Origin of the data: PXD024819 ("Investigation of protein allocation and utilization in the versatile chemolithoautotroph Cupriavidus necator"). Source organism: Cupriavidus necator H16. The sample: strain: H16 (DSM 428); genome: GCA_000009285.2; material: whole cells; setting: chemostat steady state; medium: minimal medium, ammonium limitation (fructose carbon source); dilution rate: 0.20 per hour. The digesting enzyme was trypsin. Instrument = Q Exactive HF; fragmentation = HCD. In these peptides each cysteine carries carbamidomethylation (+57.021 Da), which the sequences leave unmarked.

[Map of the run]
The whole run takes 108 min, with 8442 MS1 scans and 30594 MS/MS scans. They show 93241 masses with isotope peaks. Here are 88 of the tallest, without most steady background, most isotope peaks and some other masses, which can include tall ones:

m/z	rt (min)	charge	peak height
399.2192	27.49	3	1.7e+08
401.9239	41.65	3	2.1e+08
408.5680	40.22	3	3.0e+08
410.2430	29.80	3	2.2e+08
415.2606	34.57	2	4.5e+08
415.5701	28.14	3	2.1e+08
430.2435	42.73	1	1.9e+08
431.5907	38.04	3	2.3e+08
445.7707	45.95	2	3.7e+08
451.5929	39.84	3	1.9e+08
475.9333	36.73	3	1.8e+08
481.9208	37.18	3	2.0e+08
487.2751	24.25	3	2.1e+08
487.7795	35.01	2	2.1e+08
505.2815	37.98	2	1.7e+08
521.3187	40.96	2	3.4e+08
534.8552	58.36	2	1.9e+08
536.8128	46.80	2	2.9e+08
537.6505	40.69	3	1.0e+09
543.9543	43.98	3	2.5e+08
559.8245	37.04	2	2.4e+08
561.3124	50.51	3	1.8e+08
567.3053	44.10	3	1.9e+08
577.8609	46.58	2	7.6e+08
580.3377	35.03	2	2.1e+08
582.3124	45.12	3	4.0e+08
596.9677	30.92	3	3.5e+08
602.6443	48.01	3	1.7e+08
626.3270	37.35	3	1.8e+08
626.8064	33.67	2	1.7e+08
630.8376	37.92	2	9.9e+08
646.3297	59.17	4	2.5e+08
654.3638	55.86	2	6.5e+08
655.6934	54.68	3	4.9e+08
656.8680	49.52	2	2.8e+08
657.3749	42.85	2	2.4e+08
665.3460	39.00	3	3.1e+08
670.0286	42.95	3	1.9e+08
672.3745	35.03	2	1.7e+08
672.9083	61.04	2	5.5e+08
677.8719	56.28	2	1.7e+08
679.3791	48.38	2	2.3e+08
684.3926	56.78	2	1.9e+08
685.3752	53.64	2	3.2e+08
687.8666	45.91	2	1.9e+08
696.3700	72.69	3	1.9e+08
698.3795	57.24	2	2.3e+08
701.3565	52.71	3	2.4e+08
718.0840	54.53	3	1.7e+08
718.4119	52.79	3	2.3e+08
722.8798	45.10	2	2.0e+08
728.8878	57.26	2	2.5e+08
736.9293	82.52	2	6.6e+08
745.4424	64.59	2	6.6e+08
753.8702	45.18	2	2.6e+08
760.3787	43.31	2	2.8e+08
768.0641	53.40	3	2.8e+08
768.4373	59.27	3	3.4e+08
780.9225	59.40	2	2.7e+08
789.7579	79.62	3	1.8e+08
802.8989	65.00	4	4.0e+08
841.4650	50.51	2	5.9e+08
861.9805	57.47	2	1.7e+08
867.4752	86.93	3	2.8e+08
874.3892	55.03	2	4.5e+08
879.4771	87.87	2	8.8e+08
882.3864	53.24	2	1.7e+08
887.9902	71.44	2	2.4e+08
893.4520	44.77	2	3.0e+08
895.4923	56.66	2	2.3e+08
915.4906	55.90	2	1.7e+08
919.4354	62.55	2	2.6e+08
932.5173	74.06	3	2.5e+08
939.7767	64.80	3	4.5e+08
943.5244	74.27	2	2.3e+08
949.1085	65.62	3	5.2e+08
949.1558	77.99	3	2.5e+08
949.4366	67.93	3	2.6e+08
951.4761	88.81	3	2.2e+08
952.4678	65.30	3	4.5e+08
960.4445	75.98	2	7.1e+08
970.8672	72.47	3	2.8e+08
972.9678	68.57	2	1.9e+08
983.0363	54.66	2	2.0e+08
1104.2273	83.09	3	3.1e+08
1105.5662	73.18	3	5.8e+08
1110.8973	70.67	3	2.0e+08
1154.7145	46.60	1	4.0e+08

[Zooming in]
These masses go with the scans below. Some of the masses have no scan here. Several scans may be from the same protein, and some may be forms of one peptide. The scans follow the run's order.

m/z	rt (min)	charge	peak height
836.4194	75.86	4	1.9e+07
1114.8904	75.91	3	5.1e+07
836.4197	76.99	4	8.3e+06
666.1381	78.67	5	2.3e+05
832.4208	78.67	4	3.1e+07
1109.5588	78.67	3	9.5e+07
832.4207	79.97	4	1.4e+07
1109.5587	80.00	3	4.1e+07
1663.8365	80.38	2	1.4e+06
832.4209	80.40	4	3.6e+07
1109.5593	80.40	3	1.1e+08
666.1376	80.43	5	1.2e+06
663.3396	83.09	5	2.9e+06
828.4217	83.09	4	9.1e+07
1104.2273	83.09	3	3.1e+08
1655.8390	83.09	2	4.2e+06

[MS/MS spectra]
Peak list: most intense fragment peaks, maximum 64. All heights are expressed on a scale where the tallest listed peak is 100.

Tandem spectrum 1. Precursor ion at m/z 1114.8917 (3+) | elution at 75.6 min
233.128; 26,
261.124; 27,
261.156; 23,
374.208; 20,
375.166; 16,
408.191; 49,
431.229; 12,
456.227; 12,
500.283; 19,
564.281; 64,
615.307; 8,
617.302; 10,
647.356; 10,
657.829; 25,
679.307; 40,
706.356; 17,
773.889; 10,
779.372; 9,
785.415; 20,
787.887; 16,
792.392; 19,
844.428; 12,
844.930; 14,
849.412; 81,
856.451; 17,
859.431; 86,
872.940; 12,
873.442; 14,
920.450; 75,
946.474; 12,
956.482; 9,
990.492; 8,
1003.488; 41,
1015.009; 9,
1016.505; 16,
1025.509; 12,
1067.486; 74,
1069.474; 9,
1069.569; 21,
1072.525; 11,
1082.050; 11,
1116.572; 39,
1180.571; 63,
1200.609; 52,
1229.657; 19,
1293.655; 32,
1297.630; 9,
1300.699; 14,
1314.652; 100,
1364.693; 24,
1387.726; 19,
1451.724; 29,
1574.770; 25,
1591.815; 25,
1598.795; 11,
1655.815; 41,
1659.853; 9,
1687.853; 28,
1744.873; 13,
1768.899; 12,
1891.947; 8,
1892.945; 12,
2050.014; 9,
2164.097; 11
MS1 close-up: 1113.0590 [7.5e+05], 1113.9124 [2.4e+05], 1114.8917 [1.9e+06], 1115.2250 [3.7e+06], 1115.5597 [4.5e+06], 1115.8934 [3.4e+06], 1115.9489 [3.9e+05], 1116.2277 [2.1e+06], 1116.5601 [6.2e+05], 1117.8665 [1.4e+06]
Peaks accounted for: y2 +NK 261.156; y3 +M[Oxidation] 408.191; y5 +GV 564.281; y6 +D 679.307; y7 +L 792.392; y8 +G 849.412; y9 +A 920.450; y10 +M[Oxidation] 1067.486; y11 +L 1180.571; y12 +L 1293.655; y13 +A 1364.693; y14 +S 1451.724; y15 +F 1598.795; y16 +G 1655.815; y17 +L 1768.899; y19^2 +PY 1015.009; b4 500.283; b5 +F 647.356; b7 +PD 859.431; b8 +P 956.482; b9 +L 1069.569; b10 +M 1200.609; b11 +N 1314.652; b11^2 657.829; b12^2 +P 706.356; b13 +Y 1574.770; b13^2 787.887; b14 +L 1687.853; b14^2 844.428; b15 +G 1744.873; b15^2 872.940; b16 +F 1891.947; b16^2 946.474; b18 +SA 2050.014; b18^2 1025.509; b19^2 +L 1082.050; y6-64 615.307; y8-64 785.415; y9-64 856.451; y10-64 1003.488; y11-64 1116.572; y12-64 1229.657; y13-64 1300.699; y14-64 1387.726; y16-64 1591.815; b11-17 1297.630; b13-17^2 779.372; b18-18^2 1016.505; a14 1659.853; int(PY-28) 233.128; int(PY) 261.124; int(PYL) 374.208; int(NPY) 375.166; int(PYLG) 431.229; int(PLMN) 456.227; b14^2 13C 844.930; b15^2 13C 873.442; b16 13C 1892.945
Proposed peptides:
1. IETRFPDPLMNPYLGFSALLM[Oxidation]AGLDGVM[Oxidation]NK (prob. 0.99)
From: Glutamine synthetase (glnA1, Q0K990)

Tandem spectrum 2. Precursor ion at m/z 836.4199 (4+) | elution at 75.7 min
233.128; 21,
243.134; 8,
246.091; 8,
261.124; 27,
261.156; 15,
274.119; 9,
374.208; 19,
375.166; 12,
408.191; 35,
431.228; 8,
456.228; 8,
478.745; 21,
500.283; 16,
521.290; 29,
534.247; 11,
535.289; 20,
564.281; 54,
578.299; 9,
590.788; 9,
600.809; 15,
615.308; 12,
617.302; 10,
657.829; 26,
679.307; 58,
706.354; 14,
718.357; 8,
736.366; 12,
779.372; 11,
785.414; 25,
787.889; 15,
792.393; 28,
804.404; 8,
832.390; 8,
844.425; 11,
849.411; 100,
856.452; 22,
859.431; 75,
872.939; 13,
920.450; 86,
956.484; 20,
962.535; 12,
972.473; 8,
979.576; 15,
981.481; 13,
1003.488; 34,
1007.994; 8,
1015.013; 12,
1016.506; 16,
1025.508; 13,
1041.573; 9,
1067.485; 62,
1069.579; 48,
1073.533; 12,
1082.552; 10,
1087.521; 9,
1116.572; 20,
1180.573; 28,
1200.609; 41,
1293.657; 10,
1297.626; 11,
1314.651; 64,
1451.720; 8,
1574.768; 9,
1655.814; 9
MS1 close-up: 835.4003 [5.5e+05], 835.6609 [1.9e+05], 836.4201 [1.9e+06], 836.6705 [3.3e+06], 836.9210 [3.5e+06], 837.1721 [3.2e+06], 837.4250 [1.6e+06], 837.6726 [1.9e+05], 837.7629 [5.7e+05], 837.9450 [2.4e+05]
Same neutral mass as scan 1, at another charge and at about the same time. The peaks in common include that scan's y8, y9, y10, y11, y12, y14, y16 and y19^2.
Peaks accounted for: y2 +NK 261.156; y3 +M[Oxidation] 408.191; y5 +GV 564.281; y6 +D 679.307; y7 +L 792.393; y8 +G 849.411; y9 +A 920.450; y10 +M[Oxidation] 1067.485; y10^2 534.247; y11 +L 1180.573; y11^2 590.788; y12 +L 1293.657; y14 +SA 1451.720; y16 +GF 1655.814; y19^2 +PYL 1015.013; b2 +IE 243.134; b4 +TR 500.283; b7 +FPD 859.431; b8 +P 956.484; b8^2 478.745; b9^2 +L 535.289; b10 +M 1200.609; b10^2 600.809; b11 +N 1314.651; b11^2 657.829; b12^2 +P 706.354; b13 +Y 1574.768; b13^2 787.889; b14^2 +L 844.425; b15^2 +G 872.939; b18^2 +FSA 1025.508; y6-64 615.308; y8-64 785.414; y8-17 832.390; y9-64 856.452; y10-64 1003.488; y11-64 1116.572; b11-17 1297.626; b13-17^2 779.372; b17-17^2 981.481; b18-18^2 1016.506; b19-17^2 1073.533; int(PY-28) 233.128; int(MN) 246.091; int(PY) 261.124; int(PYL) 374.208; int(NPY) 375.166; int(PYLG) 431.228; int(PLMN) 456.228; int(PYLGF) 578.299
Proposed peptides:
1. IETRFPDPLMNPYLGFSALLM[Oxidation]AGLDGVM[Oxidation]NK (prob. 0.99)
From: Glutamine synthetase (glnA1, Q0K990)

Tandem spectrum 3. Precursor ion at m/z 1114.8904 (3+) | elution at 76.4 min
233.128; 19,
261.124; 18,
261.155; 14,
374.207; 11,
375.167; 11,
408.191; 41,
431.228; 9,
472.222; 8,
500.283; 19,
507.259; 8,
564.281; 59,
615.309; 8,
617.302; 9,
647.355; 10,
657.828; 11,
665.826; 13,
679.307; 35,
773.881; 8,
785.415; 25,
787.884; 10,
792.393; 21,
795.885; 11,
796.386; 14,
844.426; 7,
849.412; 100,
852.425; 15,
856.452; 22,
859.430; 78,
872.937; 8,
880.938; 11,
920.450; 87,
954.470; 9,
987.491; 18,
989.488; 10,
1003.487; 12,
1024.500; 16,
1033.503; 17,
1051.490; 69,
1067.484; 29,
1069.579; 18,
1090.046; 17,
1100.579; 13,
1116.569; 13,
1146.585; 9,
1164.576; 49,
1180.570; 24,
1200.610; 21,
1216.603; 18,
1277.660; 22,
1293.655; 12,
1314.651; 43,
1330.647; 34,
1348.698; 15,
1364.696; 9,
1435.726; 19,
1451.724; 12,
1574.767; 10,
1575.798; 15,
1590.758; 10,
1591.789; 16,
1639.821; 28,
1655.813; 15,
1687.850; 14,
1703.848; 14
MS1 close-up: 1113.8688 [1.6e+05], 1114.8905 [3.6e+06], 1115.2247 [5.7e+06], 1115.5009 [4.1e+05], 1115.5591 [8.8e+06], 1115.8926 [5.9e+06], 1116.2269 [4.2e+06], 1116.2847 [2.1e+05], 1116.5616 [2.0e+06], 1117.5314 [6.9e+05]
Same neutral mass as scan 2, at another charge. A modification may sit on another residue here, which would move the fragments between the two sites. Shared peaks include that scan's b7, y2, y3, y5, y6, y7, y8 and y9.
Peaks accounted for: y2 +NK 261.155; y3 +M[Oxidation] 408.191; y4 +V 507.259; y5 +G 564.281; y6 +D 679.307; y7 +L 792.393; y8 +G 849.412; y9 +A 920.450; y10 +M 1051.490; y11 +L 1164.576; y12 +L 1277.660; y13 +A 1348.698; y14 +S 1435.726; y16 +GF 1639.821; b4 500.283; b5 +F 647.355; b7 +PD 859.430; b10 +PLM[Oxidation] 1216.603; b11 +N 1330.647; b11^2 665.826; b13 +PY 1590.758; b13^2 795.885; b14 +L 1703.848; b14^2 852.425; b15^2 +G 880.938; b16^2 +F 954.470; b18^2 +SA 1033.503; b19^2 +L 1090.046; b20^2 +L 1146.585; y6-64 615.309; y8-64 785.415; y9-64 856.452; y10-64 987.491; y11-64 1100.579; b18-18^2 1024.500; int(PY-28) 233.128; int(PY) 261.124; int(PYL) 374.207; int(LM[Oxidation]N) 375.167; int(PYLG) 431.228; int(PLM[Oxidation]N) 472.222; b13^2 13C 796.386
Proposed peptides:
1. IETRFPDPLM[Oxidation]NPYLGFSALLMAGLDGVM[Oxidation]NK (prob. 0.99)
From: Glutamine synthetase (glnA1, Q0K990)

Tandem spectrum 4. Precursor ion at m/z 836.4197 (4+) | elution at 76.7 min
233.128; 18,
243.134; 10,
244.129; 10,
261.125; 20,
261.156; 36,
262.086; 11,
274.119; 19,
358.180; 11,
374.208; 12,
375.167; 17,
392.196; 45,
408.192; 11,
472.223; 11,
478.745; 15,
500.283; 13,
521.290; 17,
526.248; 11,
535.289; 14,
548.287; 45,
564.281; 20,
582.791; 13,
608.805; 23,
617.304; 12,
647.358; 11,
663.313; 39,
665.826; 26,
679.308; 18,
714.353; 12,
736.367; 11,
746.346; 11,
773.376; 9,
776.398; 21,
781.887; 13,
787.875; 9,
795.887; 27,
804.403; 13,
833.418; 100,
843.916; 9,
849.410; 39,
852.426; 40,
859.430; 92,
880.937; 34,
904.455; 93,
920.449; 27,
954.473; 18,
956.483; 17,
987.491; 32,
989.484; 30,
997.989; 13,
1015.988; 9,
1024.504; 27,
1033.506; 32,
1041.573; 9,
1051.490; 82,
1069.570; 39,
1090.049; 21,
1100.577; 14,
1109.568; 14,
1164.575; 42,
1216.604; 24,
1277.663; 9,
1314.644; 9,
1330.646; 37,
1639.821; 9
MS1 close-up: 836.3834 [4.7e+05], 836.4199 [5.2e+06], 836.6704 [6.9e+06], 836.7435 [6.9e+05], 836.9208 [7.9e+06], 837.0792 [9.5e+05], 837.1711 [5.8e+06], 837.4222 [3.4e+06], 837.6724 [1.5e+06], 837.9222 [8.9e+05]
Same neutral mass as scan 3, in a different charge state and at about the same time. A modification may sit on another residue here, which would move the fragments between the two sites. Recurring here: scan 3's b16^2, b18^2, b19^2, y2, y10, y11, y12 and y16.
Peaks accounted for: y2 +NK 261.156; y3 +M 392.196; y5 +GV 548.287; y6 +D 663.313; y7 +L 776.398; y8 +G 833.418; y9 +A 904.455; y10 +M[Oxidation] 1051.490; y10^2 526.248; y11 +L 1164.575; y11^2 582.791; y12 +L 1277.663; y16 1639.821; b2 +IE 243.134; b4 +TR 500.283; b7 +FPD 859.430; b8 +P 956.483; b8^2 478.745; b9 +L 1069.570; b9^2 535.289; b10 +M[Oxidation] 1216.604; b10^2 608.805; b11 +N 1330.646; b11^2 665.826; b12^2 +P 714.353; b13^2 +Y 795.887; b14^2 +L 852.426; b15^2 +G 880.937; b16^2 +F 954.473; b17^2 +S 997.989; b18^2 +A 1033.506; b19^2 +L 1090.049; y2-17 244.129; y3-17 375.167; y10-64 987.491; y11-64 1100.577; b14-17^2 843.916; b18-18^2 1024.504; a9 1041.573; int(LM[Oxidation]) 261.125; int(M[Oxidation]N) 262.086; int(PLM[Oxidation]) 358.180; int(PYL) 374.208; int(PLM[Oxidation]N) 472.223
Proposed peptides:
1. IETRFPDPLM[Oxidation]NPYLGFSALLM[Oxidation]AGLDGVMNK (prob. 0.99)
From: Glutamine synthetase (glnA1, Q0K990)

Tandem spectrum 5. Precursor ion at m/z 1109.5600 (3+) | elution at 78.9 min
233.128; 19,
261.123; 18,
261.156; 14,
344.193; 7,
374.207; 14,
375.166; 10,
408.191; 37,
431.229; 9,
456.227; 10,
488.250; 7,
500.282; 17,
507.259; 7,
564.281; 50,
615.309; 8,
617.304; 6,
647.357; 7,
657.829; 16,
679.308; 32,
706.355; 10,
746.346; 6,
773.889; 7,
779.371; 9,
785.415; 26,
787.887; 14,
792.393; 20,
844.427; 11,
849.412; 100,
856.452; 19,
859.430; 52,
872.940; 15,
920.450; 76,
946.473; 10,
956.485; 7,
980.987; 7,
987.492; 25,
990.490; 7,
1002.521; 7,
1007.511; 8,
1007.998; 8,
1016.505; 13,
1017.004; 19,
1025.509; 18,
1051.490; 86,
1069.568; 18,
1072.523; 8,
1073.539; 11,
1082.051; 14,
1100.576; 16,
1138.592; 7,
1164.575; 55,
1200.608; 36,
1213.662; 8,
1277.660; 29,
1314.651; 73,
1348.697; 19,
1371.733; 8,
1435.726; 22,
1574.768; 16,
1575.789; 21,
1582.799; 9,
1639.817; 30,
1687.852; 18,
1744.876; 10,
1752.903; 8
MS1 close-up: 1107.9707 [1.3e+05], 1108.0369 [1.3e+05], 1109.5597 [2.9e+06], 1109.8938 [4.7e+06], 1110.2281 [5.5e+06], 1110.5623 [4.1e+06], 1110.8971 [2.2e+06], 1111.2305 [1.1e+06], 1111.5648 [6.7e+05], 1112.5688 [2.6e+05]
Compared with scan 3, the neutral mass is about 15.99 Da lighter. Shared peaks include scan 3's y8, y9, y10, y11, y12, y13, y14 and y16. Shifted by that mass, divided by the ion's charge: that scan's b10 to 1200.608, b11 to 1314.651, b11^2 to 657.829, b13 to 1574.768, b13^2 to 787.887.
Peaks accounted for: y2 +NK 261.156; y3 +M[Oxidation] 408.191; y4 +V 507.259; y5 +G 564.281; y6 +D 679.308; y7 +L 792.393; y8 +G 849.412; y9 +A 920.450; y10 +M 1051.490; y11 +L 1164.575; y12 +L 1277.660; y13 +A 1348.697; y14 +S 1435.726; y15 +F 1582.799; y16 +G 1639.817; y17 +L 1752.903; b4 500.282; b5 +F 647.357; b7 +PD 859.430; b8 +P 956.485; b9 +L 1069.568; b10 +M 1200.608; b11 +N 1314.651; b11^2 657.829; b12^2 +P 706.355; b13 +Y 1574.768; b13^2 787.887; b14 +L 1687.852; b14^2 844.427; b15 +G 1744.876; b15^2 872.940; b16^2 +F 946.473; b18^2 +SA 1025.509; b19^2 +L 1082.051; b20^2 +L 1138.592; y3-64 344.193; y6-64 615.309; y8-64 785.415; y9-64 856.452; y10-64 987.492; y11-64 1100.576; y12-64 1213.662; y14-64 1371.733; b13-17^2 779.371; b17-18^2 980.987; b18-18^2 1016.505; b18-17^2 1017.004; b19-17^2 1073.539; int(PY-28) 233.128; int(PY) 261.123; int(PYL) 374.207; int(NPY) 375.166; int(PYLG) 431.229; int(PLMN) 456.227; int(NPYL) 488.250
Proposed peptides:
1. IETRFPDPLMNPYLGFSALLMAGLDGVM[Oxidation]NK (prob. 0.99)
From: Glutamine synthetase (glnA1, Q0K990)

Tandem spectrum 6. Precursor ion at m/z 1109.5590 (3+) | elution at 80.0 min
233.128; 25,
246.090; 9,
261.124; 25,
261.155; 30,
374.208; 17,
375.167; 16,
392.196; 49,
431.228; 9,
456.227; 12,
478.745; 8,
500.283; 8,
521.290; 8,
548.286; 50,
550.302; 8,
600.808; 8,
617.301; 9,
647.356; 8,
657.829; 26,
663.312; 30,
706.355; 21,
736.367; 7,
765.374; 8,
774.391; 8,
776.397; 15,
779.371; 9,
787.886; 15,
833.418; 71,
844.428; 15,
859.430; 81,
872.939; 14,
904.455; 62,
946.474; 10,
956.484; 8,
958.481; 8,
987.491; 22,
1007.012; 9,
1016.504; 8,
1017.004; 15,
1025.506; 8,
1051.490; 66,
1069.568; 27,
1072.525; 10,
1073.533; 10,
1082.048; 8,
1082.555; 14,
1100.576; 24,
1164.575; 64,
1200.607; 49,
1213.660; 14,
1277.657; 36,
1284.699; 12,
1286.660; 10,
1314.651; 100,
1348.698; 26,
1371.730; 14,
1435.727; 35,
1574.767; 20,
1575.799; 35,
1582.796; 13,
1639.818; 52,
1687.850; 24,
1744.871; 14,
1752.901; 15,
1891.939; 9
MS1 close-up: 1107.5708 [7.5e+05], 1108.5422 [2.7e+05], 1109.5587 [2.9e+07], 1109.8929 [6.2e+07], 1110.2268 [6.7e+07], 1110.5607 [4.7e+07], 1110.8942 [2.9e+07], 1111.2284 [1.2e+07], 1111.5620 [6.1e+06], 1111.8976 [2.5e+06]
Same precursor as scan 5. A modification may sit on another residue here, which would move the fragments between the two sites. Recurring here: scan 5's y10, y11, y12, y13, y14, y15, y16 and y17.
Peaks accounted for: y2 +NK 261.155; y3 +M 392.196; y5 +GV 548.286; y6 +D 663.312; y7 +L 776.397; y8 +G 833.418; y9 +A 904.455; y10 +M[Oxidation] 1051.490; y11 +L 1164.575; y12 +L 1277.657; y13 +A 1348.698; y14 +S 1435.727; y15 +F 1582.796; y16 +G 1639.818; y17 +L 1752.901; y18^2 +Y 958.481; y19^2 +P 1007.012; b4 500.283; b5 +F 647.356; b7 +PD 859.430; b8 +P 956.484; b8^2 478.745; b9 +L 1069.568; b10 +M 1200.607; b10^2 600.808; b11 +N 1314.651; b11^2 657.829; b12^2 +P 706.355; b13 +Y 1574.767; b13^2 787.886; b14 +L 1687.850; b14^2 844.428; b15 +G 1744.871; b15^2 872.939; b16 +F 1891.939; b16^2 946.474; b18^2 +SA 1025.506; b19^2 +L 1082.048; y3-17 375.167; y10-64 987.491; y11-64 1100.576; y12-64 1213.660; y13-64 1284.699; y14-64 1371.730; b13-17^2 779.371; b18-18^2 1016.504; b18-17^2 1017.004; b19-17^2 1073.533; a11 1286.660; int(PY-28) 233.128; int(MN) 246.090; int(PY) 261.124; int(PYL) 374.208; int(PYLG) 431.228; int(PLMN) 456.227; b19^2 13C 1082.555
Proposed peptides:
1. IETRFPDPLMNPYLGFSALLM[Oxidation]AGLDGVMNK (prob. 0.99)
From: Glutamine synthetase (glnA1, Q0K990)

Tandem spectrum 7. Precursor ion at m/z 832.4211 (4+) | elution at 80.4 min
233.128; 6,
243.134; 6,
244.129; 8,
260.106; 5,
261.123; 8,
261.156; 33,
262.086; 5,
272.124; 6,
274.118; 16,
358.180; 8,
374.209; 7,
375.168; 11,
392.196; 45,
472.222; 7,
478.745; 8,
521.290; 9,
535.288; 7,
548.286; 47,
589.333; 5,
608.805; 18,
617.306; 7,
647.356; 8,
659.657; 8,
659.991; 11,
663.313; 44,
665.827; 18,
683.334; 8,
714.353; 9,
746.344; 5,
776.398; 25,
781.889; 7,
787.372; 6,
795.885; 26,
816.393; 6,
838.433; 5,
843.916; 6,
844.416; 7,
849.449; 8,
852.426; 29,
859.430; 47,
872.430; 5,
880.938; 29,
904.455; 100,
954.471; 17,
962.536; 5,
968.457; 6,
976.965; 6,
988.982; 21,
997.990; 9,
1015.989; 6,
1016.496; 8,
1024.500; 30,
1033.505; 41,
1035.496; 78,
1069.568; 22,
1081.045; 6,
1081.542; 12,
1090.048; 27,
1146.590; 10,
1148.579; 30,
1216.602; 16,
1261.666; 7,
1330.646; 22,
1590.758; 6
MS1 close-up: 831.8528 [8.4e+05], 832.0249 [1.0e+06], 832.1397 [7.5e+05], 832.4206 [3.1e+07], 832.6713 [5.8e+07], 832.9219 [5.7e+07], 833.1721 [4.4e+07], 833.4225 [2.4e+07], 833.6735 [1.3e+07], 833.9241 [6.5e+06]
The same neutral mass as scan 6, at another charge and at about the same time. A modification may sit on another residue here, which would move the fragments between the two sites. Recurring here: that scan's b8^2, b9, y2, y3, y5, y6, y7 and y9.
Peaks accounted for: y2 +NK 261.156; y3 +M 392.196; y5 +GV 548.286; y6 +D 663.313; y7 +L 776.398; y9 +AG 904.455; y10 +M 1035.496; y11 +L 1148.579; y12 +L 1261.666; b2 +IE 243.134; b5 +TRF 647.356; b7 +PD 859.430; b8^2 +P 478.745; b9 +L 1069.568; b9^2 535.288; b10 +M[Oxidation] 1216.602; b10^2 608.805; b11 +N 1330.646; b11^2 665.827; b12^2 +P 714.353; b13 +Y 1590.758; b13^2 795.885; b14^2 +L 852.426; b15^2 +G 880.938; b16^2 +F 954.471; b17^2 +S 997.990; b18^2 +A 1033.505; b19^2 +L 1090.048; b20^2 +L 1146.590; y2-17 244.129; y3-17 375.168; y8-17 816.393; b13-17^2 787.372; b14-17^2 843.916; b15-17^2 872.430; b17-18^2 988.982; b18-18^2 1024.500; b19-18^2 1081.045; b19-17^2 1081.542; int(PY-28) 233.128; int(MAG) 260.106; int(PY) 261.123; int(M[Oxidation]N) 262.086; int(DGV) 272.124; int(PLM[Oxidation]) 358.180; int(PYL) 374.209; int(PLM[Oxidation]N) 472.222; b14-17^2 13C 844.416
Proposed peptides:
1. IETRFPDPLM[Oxidation]NPYLGFSALLMAGLDGVMNK (prob. 0.99)
From: Glutamine synthetase (glnA1, Q0K990)

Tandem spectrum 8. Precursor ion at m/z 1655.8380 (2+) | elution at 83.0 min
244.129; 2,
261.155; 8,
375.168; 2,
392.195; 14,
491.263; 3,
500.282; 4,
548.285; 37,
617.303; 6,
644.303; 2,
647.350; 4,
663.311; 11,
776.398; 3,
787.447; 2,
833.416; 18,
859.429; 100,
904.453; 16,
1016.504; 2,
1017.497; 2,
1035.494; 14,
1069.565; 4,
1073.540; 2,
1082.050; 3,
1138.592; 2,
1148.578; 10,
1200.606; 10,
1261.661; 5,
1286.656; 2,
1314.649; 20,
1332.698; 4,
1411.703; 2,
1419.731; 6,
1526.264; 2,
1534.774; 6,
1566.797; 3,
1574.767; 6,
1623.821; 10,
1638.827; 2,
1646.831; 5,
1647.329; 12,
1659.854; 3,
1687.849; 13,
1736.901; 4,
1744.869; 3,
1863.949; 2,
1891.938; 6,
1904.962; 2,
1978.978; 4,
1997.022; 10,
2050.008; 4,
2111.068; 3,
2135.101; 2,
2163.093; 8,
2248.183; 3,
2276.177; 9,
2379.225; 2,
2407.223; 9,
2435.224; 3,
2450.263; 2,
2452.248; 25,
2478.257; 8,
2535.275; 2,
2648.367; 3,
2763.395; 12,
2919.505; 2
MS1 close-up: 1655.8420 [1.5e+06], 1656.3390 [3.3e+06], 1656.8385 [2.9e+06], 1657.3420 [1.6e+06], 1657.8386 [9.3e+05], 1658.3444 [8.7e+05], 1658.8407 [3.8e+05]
Compared with scan 6, this peptide measures about 15.99 Da lighter. Recurring here: scan 6's b19^2, y2, y3, y5, y6, y7, y8 and y9. Moved by the same mass: that scan's y10 to 1035.494, y11 to 1148.578, y12 to 1261.661, y13 to 1332.698, y14 to 1419.731.
Peaks accounted for: y2 +NK 261.155; y3 +M 392.195; y4 +V 491.263; y5 +G 548.285; y6 +D 663.311; y7 +L 776.398; y8 +G 833.416; y9 +A 904.453; y10 +M 1035.494; y11 +L 1148.578; y12 +L 1261.661; y13 +A 1332.698; y14 +S 1419.731; y15 +F 1566.797; y16 +G 1623.821; y17 +L 1736.901; y19 +PY 1997.022; y20 +N 2111.068; y23 +PLM 2452.248; y28^2 1534.774; b4 500.282; b5 +F 647.350; b7 +PD 859.429; b9 +PL 1069.565; b10 +M 1200.606; b11 +N 1314.649; b12 +P 1411.703; b13 +Y 1574.767; b14 +L 1687.849; b15 +G 1744.869; b16 +F 1891.938; b17 +S 1978.978; b18 +A 2050.008; b19 +L 2163.093; b19^2 1082.050; b20 +L 2276.177; b20^2 1138.592; b21 +M 2407.223; b22 +A 2478.257; b23 +G 2535.275; b24 +L 2648.367; b25 +D 2763.395; y2-17 244.129; y3-17 375.168; y23-17 2435.224; y28-17^2 1526.264; b18-18^2 1016.504; b19-17^2 1073.540; a11 1286.656; a14 1659.854; a16 1863.949; a19 2135.101; a20 2248.183; a21 2379.225; a22 2450.263; precursor-18^2 1646.831; precursor-17^2 1647.329
Proposed peptides:
1. IETRFPDPLMNPYLGFSALLMAGLDGVMNK (prob. 0.99)
From: Glutamine synthetase (glnA1, Q0K990)

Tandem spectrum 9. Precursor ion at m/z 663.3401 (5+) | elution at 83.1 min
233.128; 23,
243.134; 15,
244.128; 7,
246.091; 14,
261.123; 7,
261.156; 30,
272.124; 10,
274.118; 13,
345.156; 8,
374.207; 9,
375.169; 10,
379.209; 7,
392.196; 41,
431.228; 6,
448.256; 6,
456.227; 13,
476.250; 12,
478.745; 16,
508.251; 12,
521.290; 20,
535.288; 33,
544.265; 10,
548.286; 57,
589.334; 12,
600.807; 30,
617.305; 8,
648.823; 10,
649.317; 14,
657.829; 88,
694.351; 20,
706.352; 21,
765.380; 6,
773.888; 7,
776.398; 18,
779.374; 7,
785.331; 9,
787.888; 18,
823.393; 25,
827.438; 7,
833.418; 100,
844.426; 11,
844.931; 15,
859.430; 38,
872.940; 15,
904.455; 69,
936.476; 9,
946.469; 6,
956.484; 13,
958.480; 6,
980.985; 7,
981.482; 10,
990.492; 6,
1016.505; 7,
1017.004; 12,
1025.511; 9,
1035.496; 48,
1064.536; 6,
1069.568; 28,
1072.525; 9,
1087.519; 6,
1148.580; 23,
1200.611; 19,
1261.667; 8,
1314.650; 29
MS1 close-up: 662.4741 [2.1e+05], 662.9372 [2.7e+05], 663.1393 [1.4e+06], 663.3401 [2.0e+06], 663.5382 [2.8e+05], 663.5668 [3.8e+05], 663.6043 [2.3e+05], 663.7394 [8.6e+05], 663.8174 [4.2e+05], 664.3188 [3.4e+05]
Peaks accounted for: y2 +NK 261.156; y3 +M 392.196; y5 +GV 548.286; y7 +LD 776.398; y8 +G 833.418; y9 +A 904.455; y10 +M 1035.496; y11 +L 1148.580; y12 +L 1261.667; b2 +IE 243.134; b7 859.430; b8 +P 956.484; b8^2 478.745; b9 +L 1069.568; b9^2 535.288; b10 +M 1200.611; b10^2 600.807; b11 +N 1314.650; b11^2 657.829; b12^2 +P 706.352; b13^2 +Y 787.888; b14^2 +L 844.426; b15^2 +G 872.940; b16^2 +F 946.469; b18^2 +SA 1025.511; y2-17 244.128; y3-17 375.169; y19-17^2 990.492; b11-18^2 648.823; b11-17^2 649.317; b13-17^2 779.374; b17-18^2 980.985; b17-17^2 981.482; b18-18^2 1016.505; b18-17^2 1017.004; int(PY-28) 233.128; int(MN) 246.091; int(PY) 261.123; int(DGV) 272.124; int(VMN) 345.156; int(PYL) 374.207; int(PYLG) 431.228; int(PLMN) 456.227; b14^2 13C 844.931
Proposed peptides:
1. IETRFPDPLMNPYLGFSALLMAGLDGVMNK via the M+2 peak (prob. 0.99)
From: Glutamine synthetase (glnA1, Q0K990)

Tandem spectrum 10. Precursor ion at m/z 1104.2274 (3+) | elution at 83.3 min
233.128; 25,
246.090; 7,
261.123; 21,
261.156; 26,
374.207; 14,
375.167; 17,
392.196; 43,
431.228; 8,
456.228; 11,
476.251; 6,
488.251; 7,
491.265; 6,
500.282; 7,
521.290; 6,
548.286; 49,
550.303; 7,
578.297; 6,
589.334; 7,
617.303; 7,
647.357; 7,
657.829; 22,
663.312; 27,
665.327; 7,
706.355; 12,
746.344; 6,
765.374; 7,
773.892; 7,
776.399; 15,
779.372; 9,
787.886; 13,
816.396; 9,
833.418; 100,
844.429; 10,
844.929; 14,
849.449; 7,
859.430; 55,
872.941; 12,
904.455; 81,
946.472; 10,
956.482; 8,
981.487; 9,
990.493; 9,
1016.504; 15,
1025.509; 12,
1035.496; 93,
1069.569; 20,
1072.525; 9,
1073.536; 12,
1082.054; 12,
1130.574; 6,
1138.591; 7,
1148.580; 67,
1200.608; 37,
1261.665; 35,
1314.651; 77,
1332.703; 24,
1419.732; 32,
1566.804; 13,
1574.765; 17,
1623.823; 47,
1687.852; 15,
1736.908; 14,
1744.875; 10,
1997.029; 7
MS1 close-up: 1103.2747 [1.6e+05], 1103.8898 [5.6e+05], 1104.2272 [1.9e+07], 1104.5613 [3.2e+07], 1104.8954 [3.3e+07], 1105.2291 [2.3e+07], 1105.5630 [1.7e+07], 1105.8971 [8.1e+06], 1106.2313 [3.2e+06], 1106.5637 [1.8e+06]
The same neutral mass as scan 8, in a different charge state and at about the same time. Recurring here: scan 8's y11, y12, y13, y14, y15, y16, y17 and y19.
Peaks accounted for: y2 +NK 261.156; y3 +M 392.196; y4 +V 491.265; y5 +G 548.286; y6 +D 663.312; y7 +L 776.399; y8 +G 833.418; y9 +A 904.455; y10 +M 1035.496; y11 +L 1148.580; y12 +L 1261.665; y13 +A 1332.703; y14 +S 1419.732; y15 +F 1566.804; y16 +G 1623.823; y17 +L 1736.908; y19 +PY 1997.029; b4 500.282; b5 +F 647.357; b7 +PD 859.430; b8 +P 956.482; b9 +L 1069.569; b10 +M 1200.608; b11 +N 1314.651; b11^2 657.829; b12^2 +P 706.355; b13 +Y 1574.765; b13^2 787.886; b14 +L 1687.852; b14^2 844.429; b15 +G 1744.875; b15^2 872.941; b16^2 +F 946.472; b18^2 +SA 1025.509; b19^2 +L 1082.054; b20^2 +L 1138.591; y3-17 375.167; y8-17 816.396; y11-18 1130.574; y19-17^2 990.493; b13-17^2 779.372; b18-18^2 1016.504; b19-17^2 1073.536; int(PY-28) 233.128; int(MN) 246.090; int(PY) 261.123; int(PYL) 374.207; int(PYLG) 431.228; int(PLMN) 456.228; int(NPYL) 488.251; int(PYLGF) 578.297; int(PYLGFS) 665.327; b14^2 13C 844.929
Proposed peptides:
1. IETRFPDPLMNPYLGFSALLMAGLDGVMNK (prob. 0.99)
From: Glutamine synthetase (glnA1, Q0K990)

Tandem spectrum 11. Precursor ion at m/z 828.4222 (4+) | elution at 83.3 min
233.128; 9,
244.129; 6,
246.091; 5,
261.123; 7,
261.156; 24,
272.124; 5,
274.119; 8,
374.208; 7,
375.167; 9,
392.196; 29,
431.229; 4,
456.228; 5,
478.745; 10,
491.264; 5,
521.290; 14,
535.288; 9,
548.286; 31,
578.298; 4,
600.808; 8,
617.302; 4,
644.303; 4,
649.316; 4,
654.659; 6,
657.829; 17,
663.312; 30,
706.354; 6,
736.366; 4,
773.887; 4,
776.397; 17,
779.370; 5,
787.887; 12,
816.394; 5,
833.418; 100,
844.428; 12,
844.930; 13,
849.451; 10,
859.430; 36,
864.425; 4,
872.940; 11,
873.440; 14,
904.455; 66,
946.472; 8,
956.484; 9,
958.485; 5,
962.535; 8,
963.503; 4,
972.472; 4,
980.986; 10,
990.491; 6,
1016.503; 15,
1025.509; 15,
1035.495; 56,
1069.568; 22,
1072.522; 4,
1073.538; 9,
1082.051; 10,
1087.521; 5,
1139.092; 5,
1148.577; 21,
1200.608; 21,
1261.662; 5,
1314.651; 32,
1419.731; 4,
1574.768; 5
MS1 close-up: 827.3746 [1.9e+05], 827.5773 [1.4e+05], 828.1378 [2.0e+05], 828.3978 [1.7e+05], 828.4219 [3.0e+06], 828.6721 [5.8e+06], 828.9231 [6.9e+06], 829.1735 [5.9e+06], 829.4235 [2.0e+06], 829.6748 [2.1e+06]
Same neutral mass as scan 10, at another charge and at about the same time. The peaks in common include scan 10's y6, y7, y8, y9, y10, y11, y12 and y14.
Peaks accounted for: y2 +NK 261.156; y3 +M 392.196; y4 +V 491.264; y5 +G 548.286; y6 +D 663.312; y7 +L 776.397; y8 +G 833.418; y9 +A 904.455; y10 +M 1035.495; y11 +L 1148.577; y12 +L 1261.662; y14 +SA 1419.731; b7 859.430; b8 +P 956.484; b8^2 478.745; b9 +L 1069.568; b9^2 535.288; b10 +M 1200.608; b10^2 600.808; b11 +N 1314.651; b11^2 657.829; b12^2 +P 706.354; b13 +Y 1574.768; b13^2 787.887; b14^2 +L 844.428; b15^2 +G 872.940; b16^2 +F 946.472; b18^2 +SA 1025.509; b19^2 +L 1082.051; y2-17 244.129; y3-17 375.167; y8-17 816.394; b11-17^2 649.316; b13-17^2 779.370; b15-17^2 864.425; b17-18^2 980.986; b18-18^2 1016.503; b19-17^2 1073.538; int(PY-28) 233.128; int(MN) 246.091; int(PY) 261.123; int(DGV) 272.124; int(PYL) 374.208; int(PYLG) 431.229; int(PLMN) 456.228; int(PYLGF) 578.298; b14^2 13C 844.930; b15^2 13C 873.440
Proposed peptides:
1. IETRFPDPLMNPYLGFSALLMAGLDGVMNK (prob. 0.99)
From: Glutamine synthetase (glnA1, Q0K990)

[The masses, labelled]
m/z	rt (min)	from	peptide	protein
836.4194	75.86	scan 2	IETRFPDPLMNPYLGFSALLM[Oxidation]AGLDGVM[Oxidation]NK	glnA1
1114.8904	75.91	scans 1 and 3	IETRFPDPLMNPYLGFSALLM[Oxidation]AGLDGVM[Oxidation]NK	glnA1
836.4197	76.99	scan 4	IETRFPDPLM[Oxidation]NPYLGFSALLM[Oxidation]AGLDGVMNK	glnA1
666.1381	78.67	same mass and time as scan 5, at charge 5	IETRFPDPLMNPYLGFSALLMAGLDGVM[Oxidation]NK	glnA1
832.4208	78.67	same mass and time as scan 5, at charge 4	IETRFPDPLMNPYLGFSALLMAGLDGVM[Oxidation]NK	glnA1
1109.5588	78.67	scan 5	IETRFPDPLMNPYLGFSALLMAGLDGVM[Oxidation]NK	glnA1
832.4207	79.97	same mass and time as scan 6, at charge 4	IETRFPDPLMNPYLGFSALLM[Oxidation]AGLDGVMNK	glnA1
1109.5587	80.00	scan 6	IETRFPDPLMNPYLGFSALLM[Oxidation]AGLDGVMNK	glnA1
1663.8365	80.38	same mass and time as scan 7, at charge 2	IETRFPDPLM[Oxidation]NPYLGFSALLMAGLDGVMNK	glnA1
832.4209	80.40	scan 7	IETRFPDPLM[Oxidation]NPYLGFSALLMAGLDGVMNK	glnA1
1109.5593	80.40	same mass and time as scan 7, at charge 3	IETRFPDPLM[Oxidation]NPYLGFSALLMAGLDGVMNK	glnA1
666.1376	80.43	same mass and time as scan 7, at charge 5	IETRFPDPLM[Oxidation]NPYLGFSALLMAGLDGVMNK	glnA1
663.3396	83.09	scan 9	IETRFPDPLMNPYLGFSALLMAGLDGVMNK via the M+2 peak	glnA1
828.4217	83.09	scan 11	IETRFPDPLMNPYLGFSALLMAGLDGVMNK	glnA1
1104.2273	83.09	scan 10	IETRFPDPLMNPYLGFSALLMAGLDGVMNK	glnA1
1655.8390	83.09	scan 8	IETRFPDPLMNPYLGFSALLMAGLDGVMNK	glnA1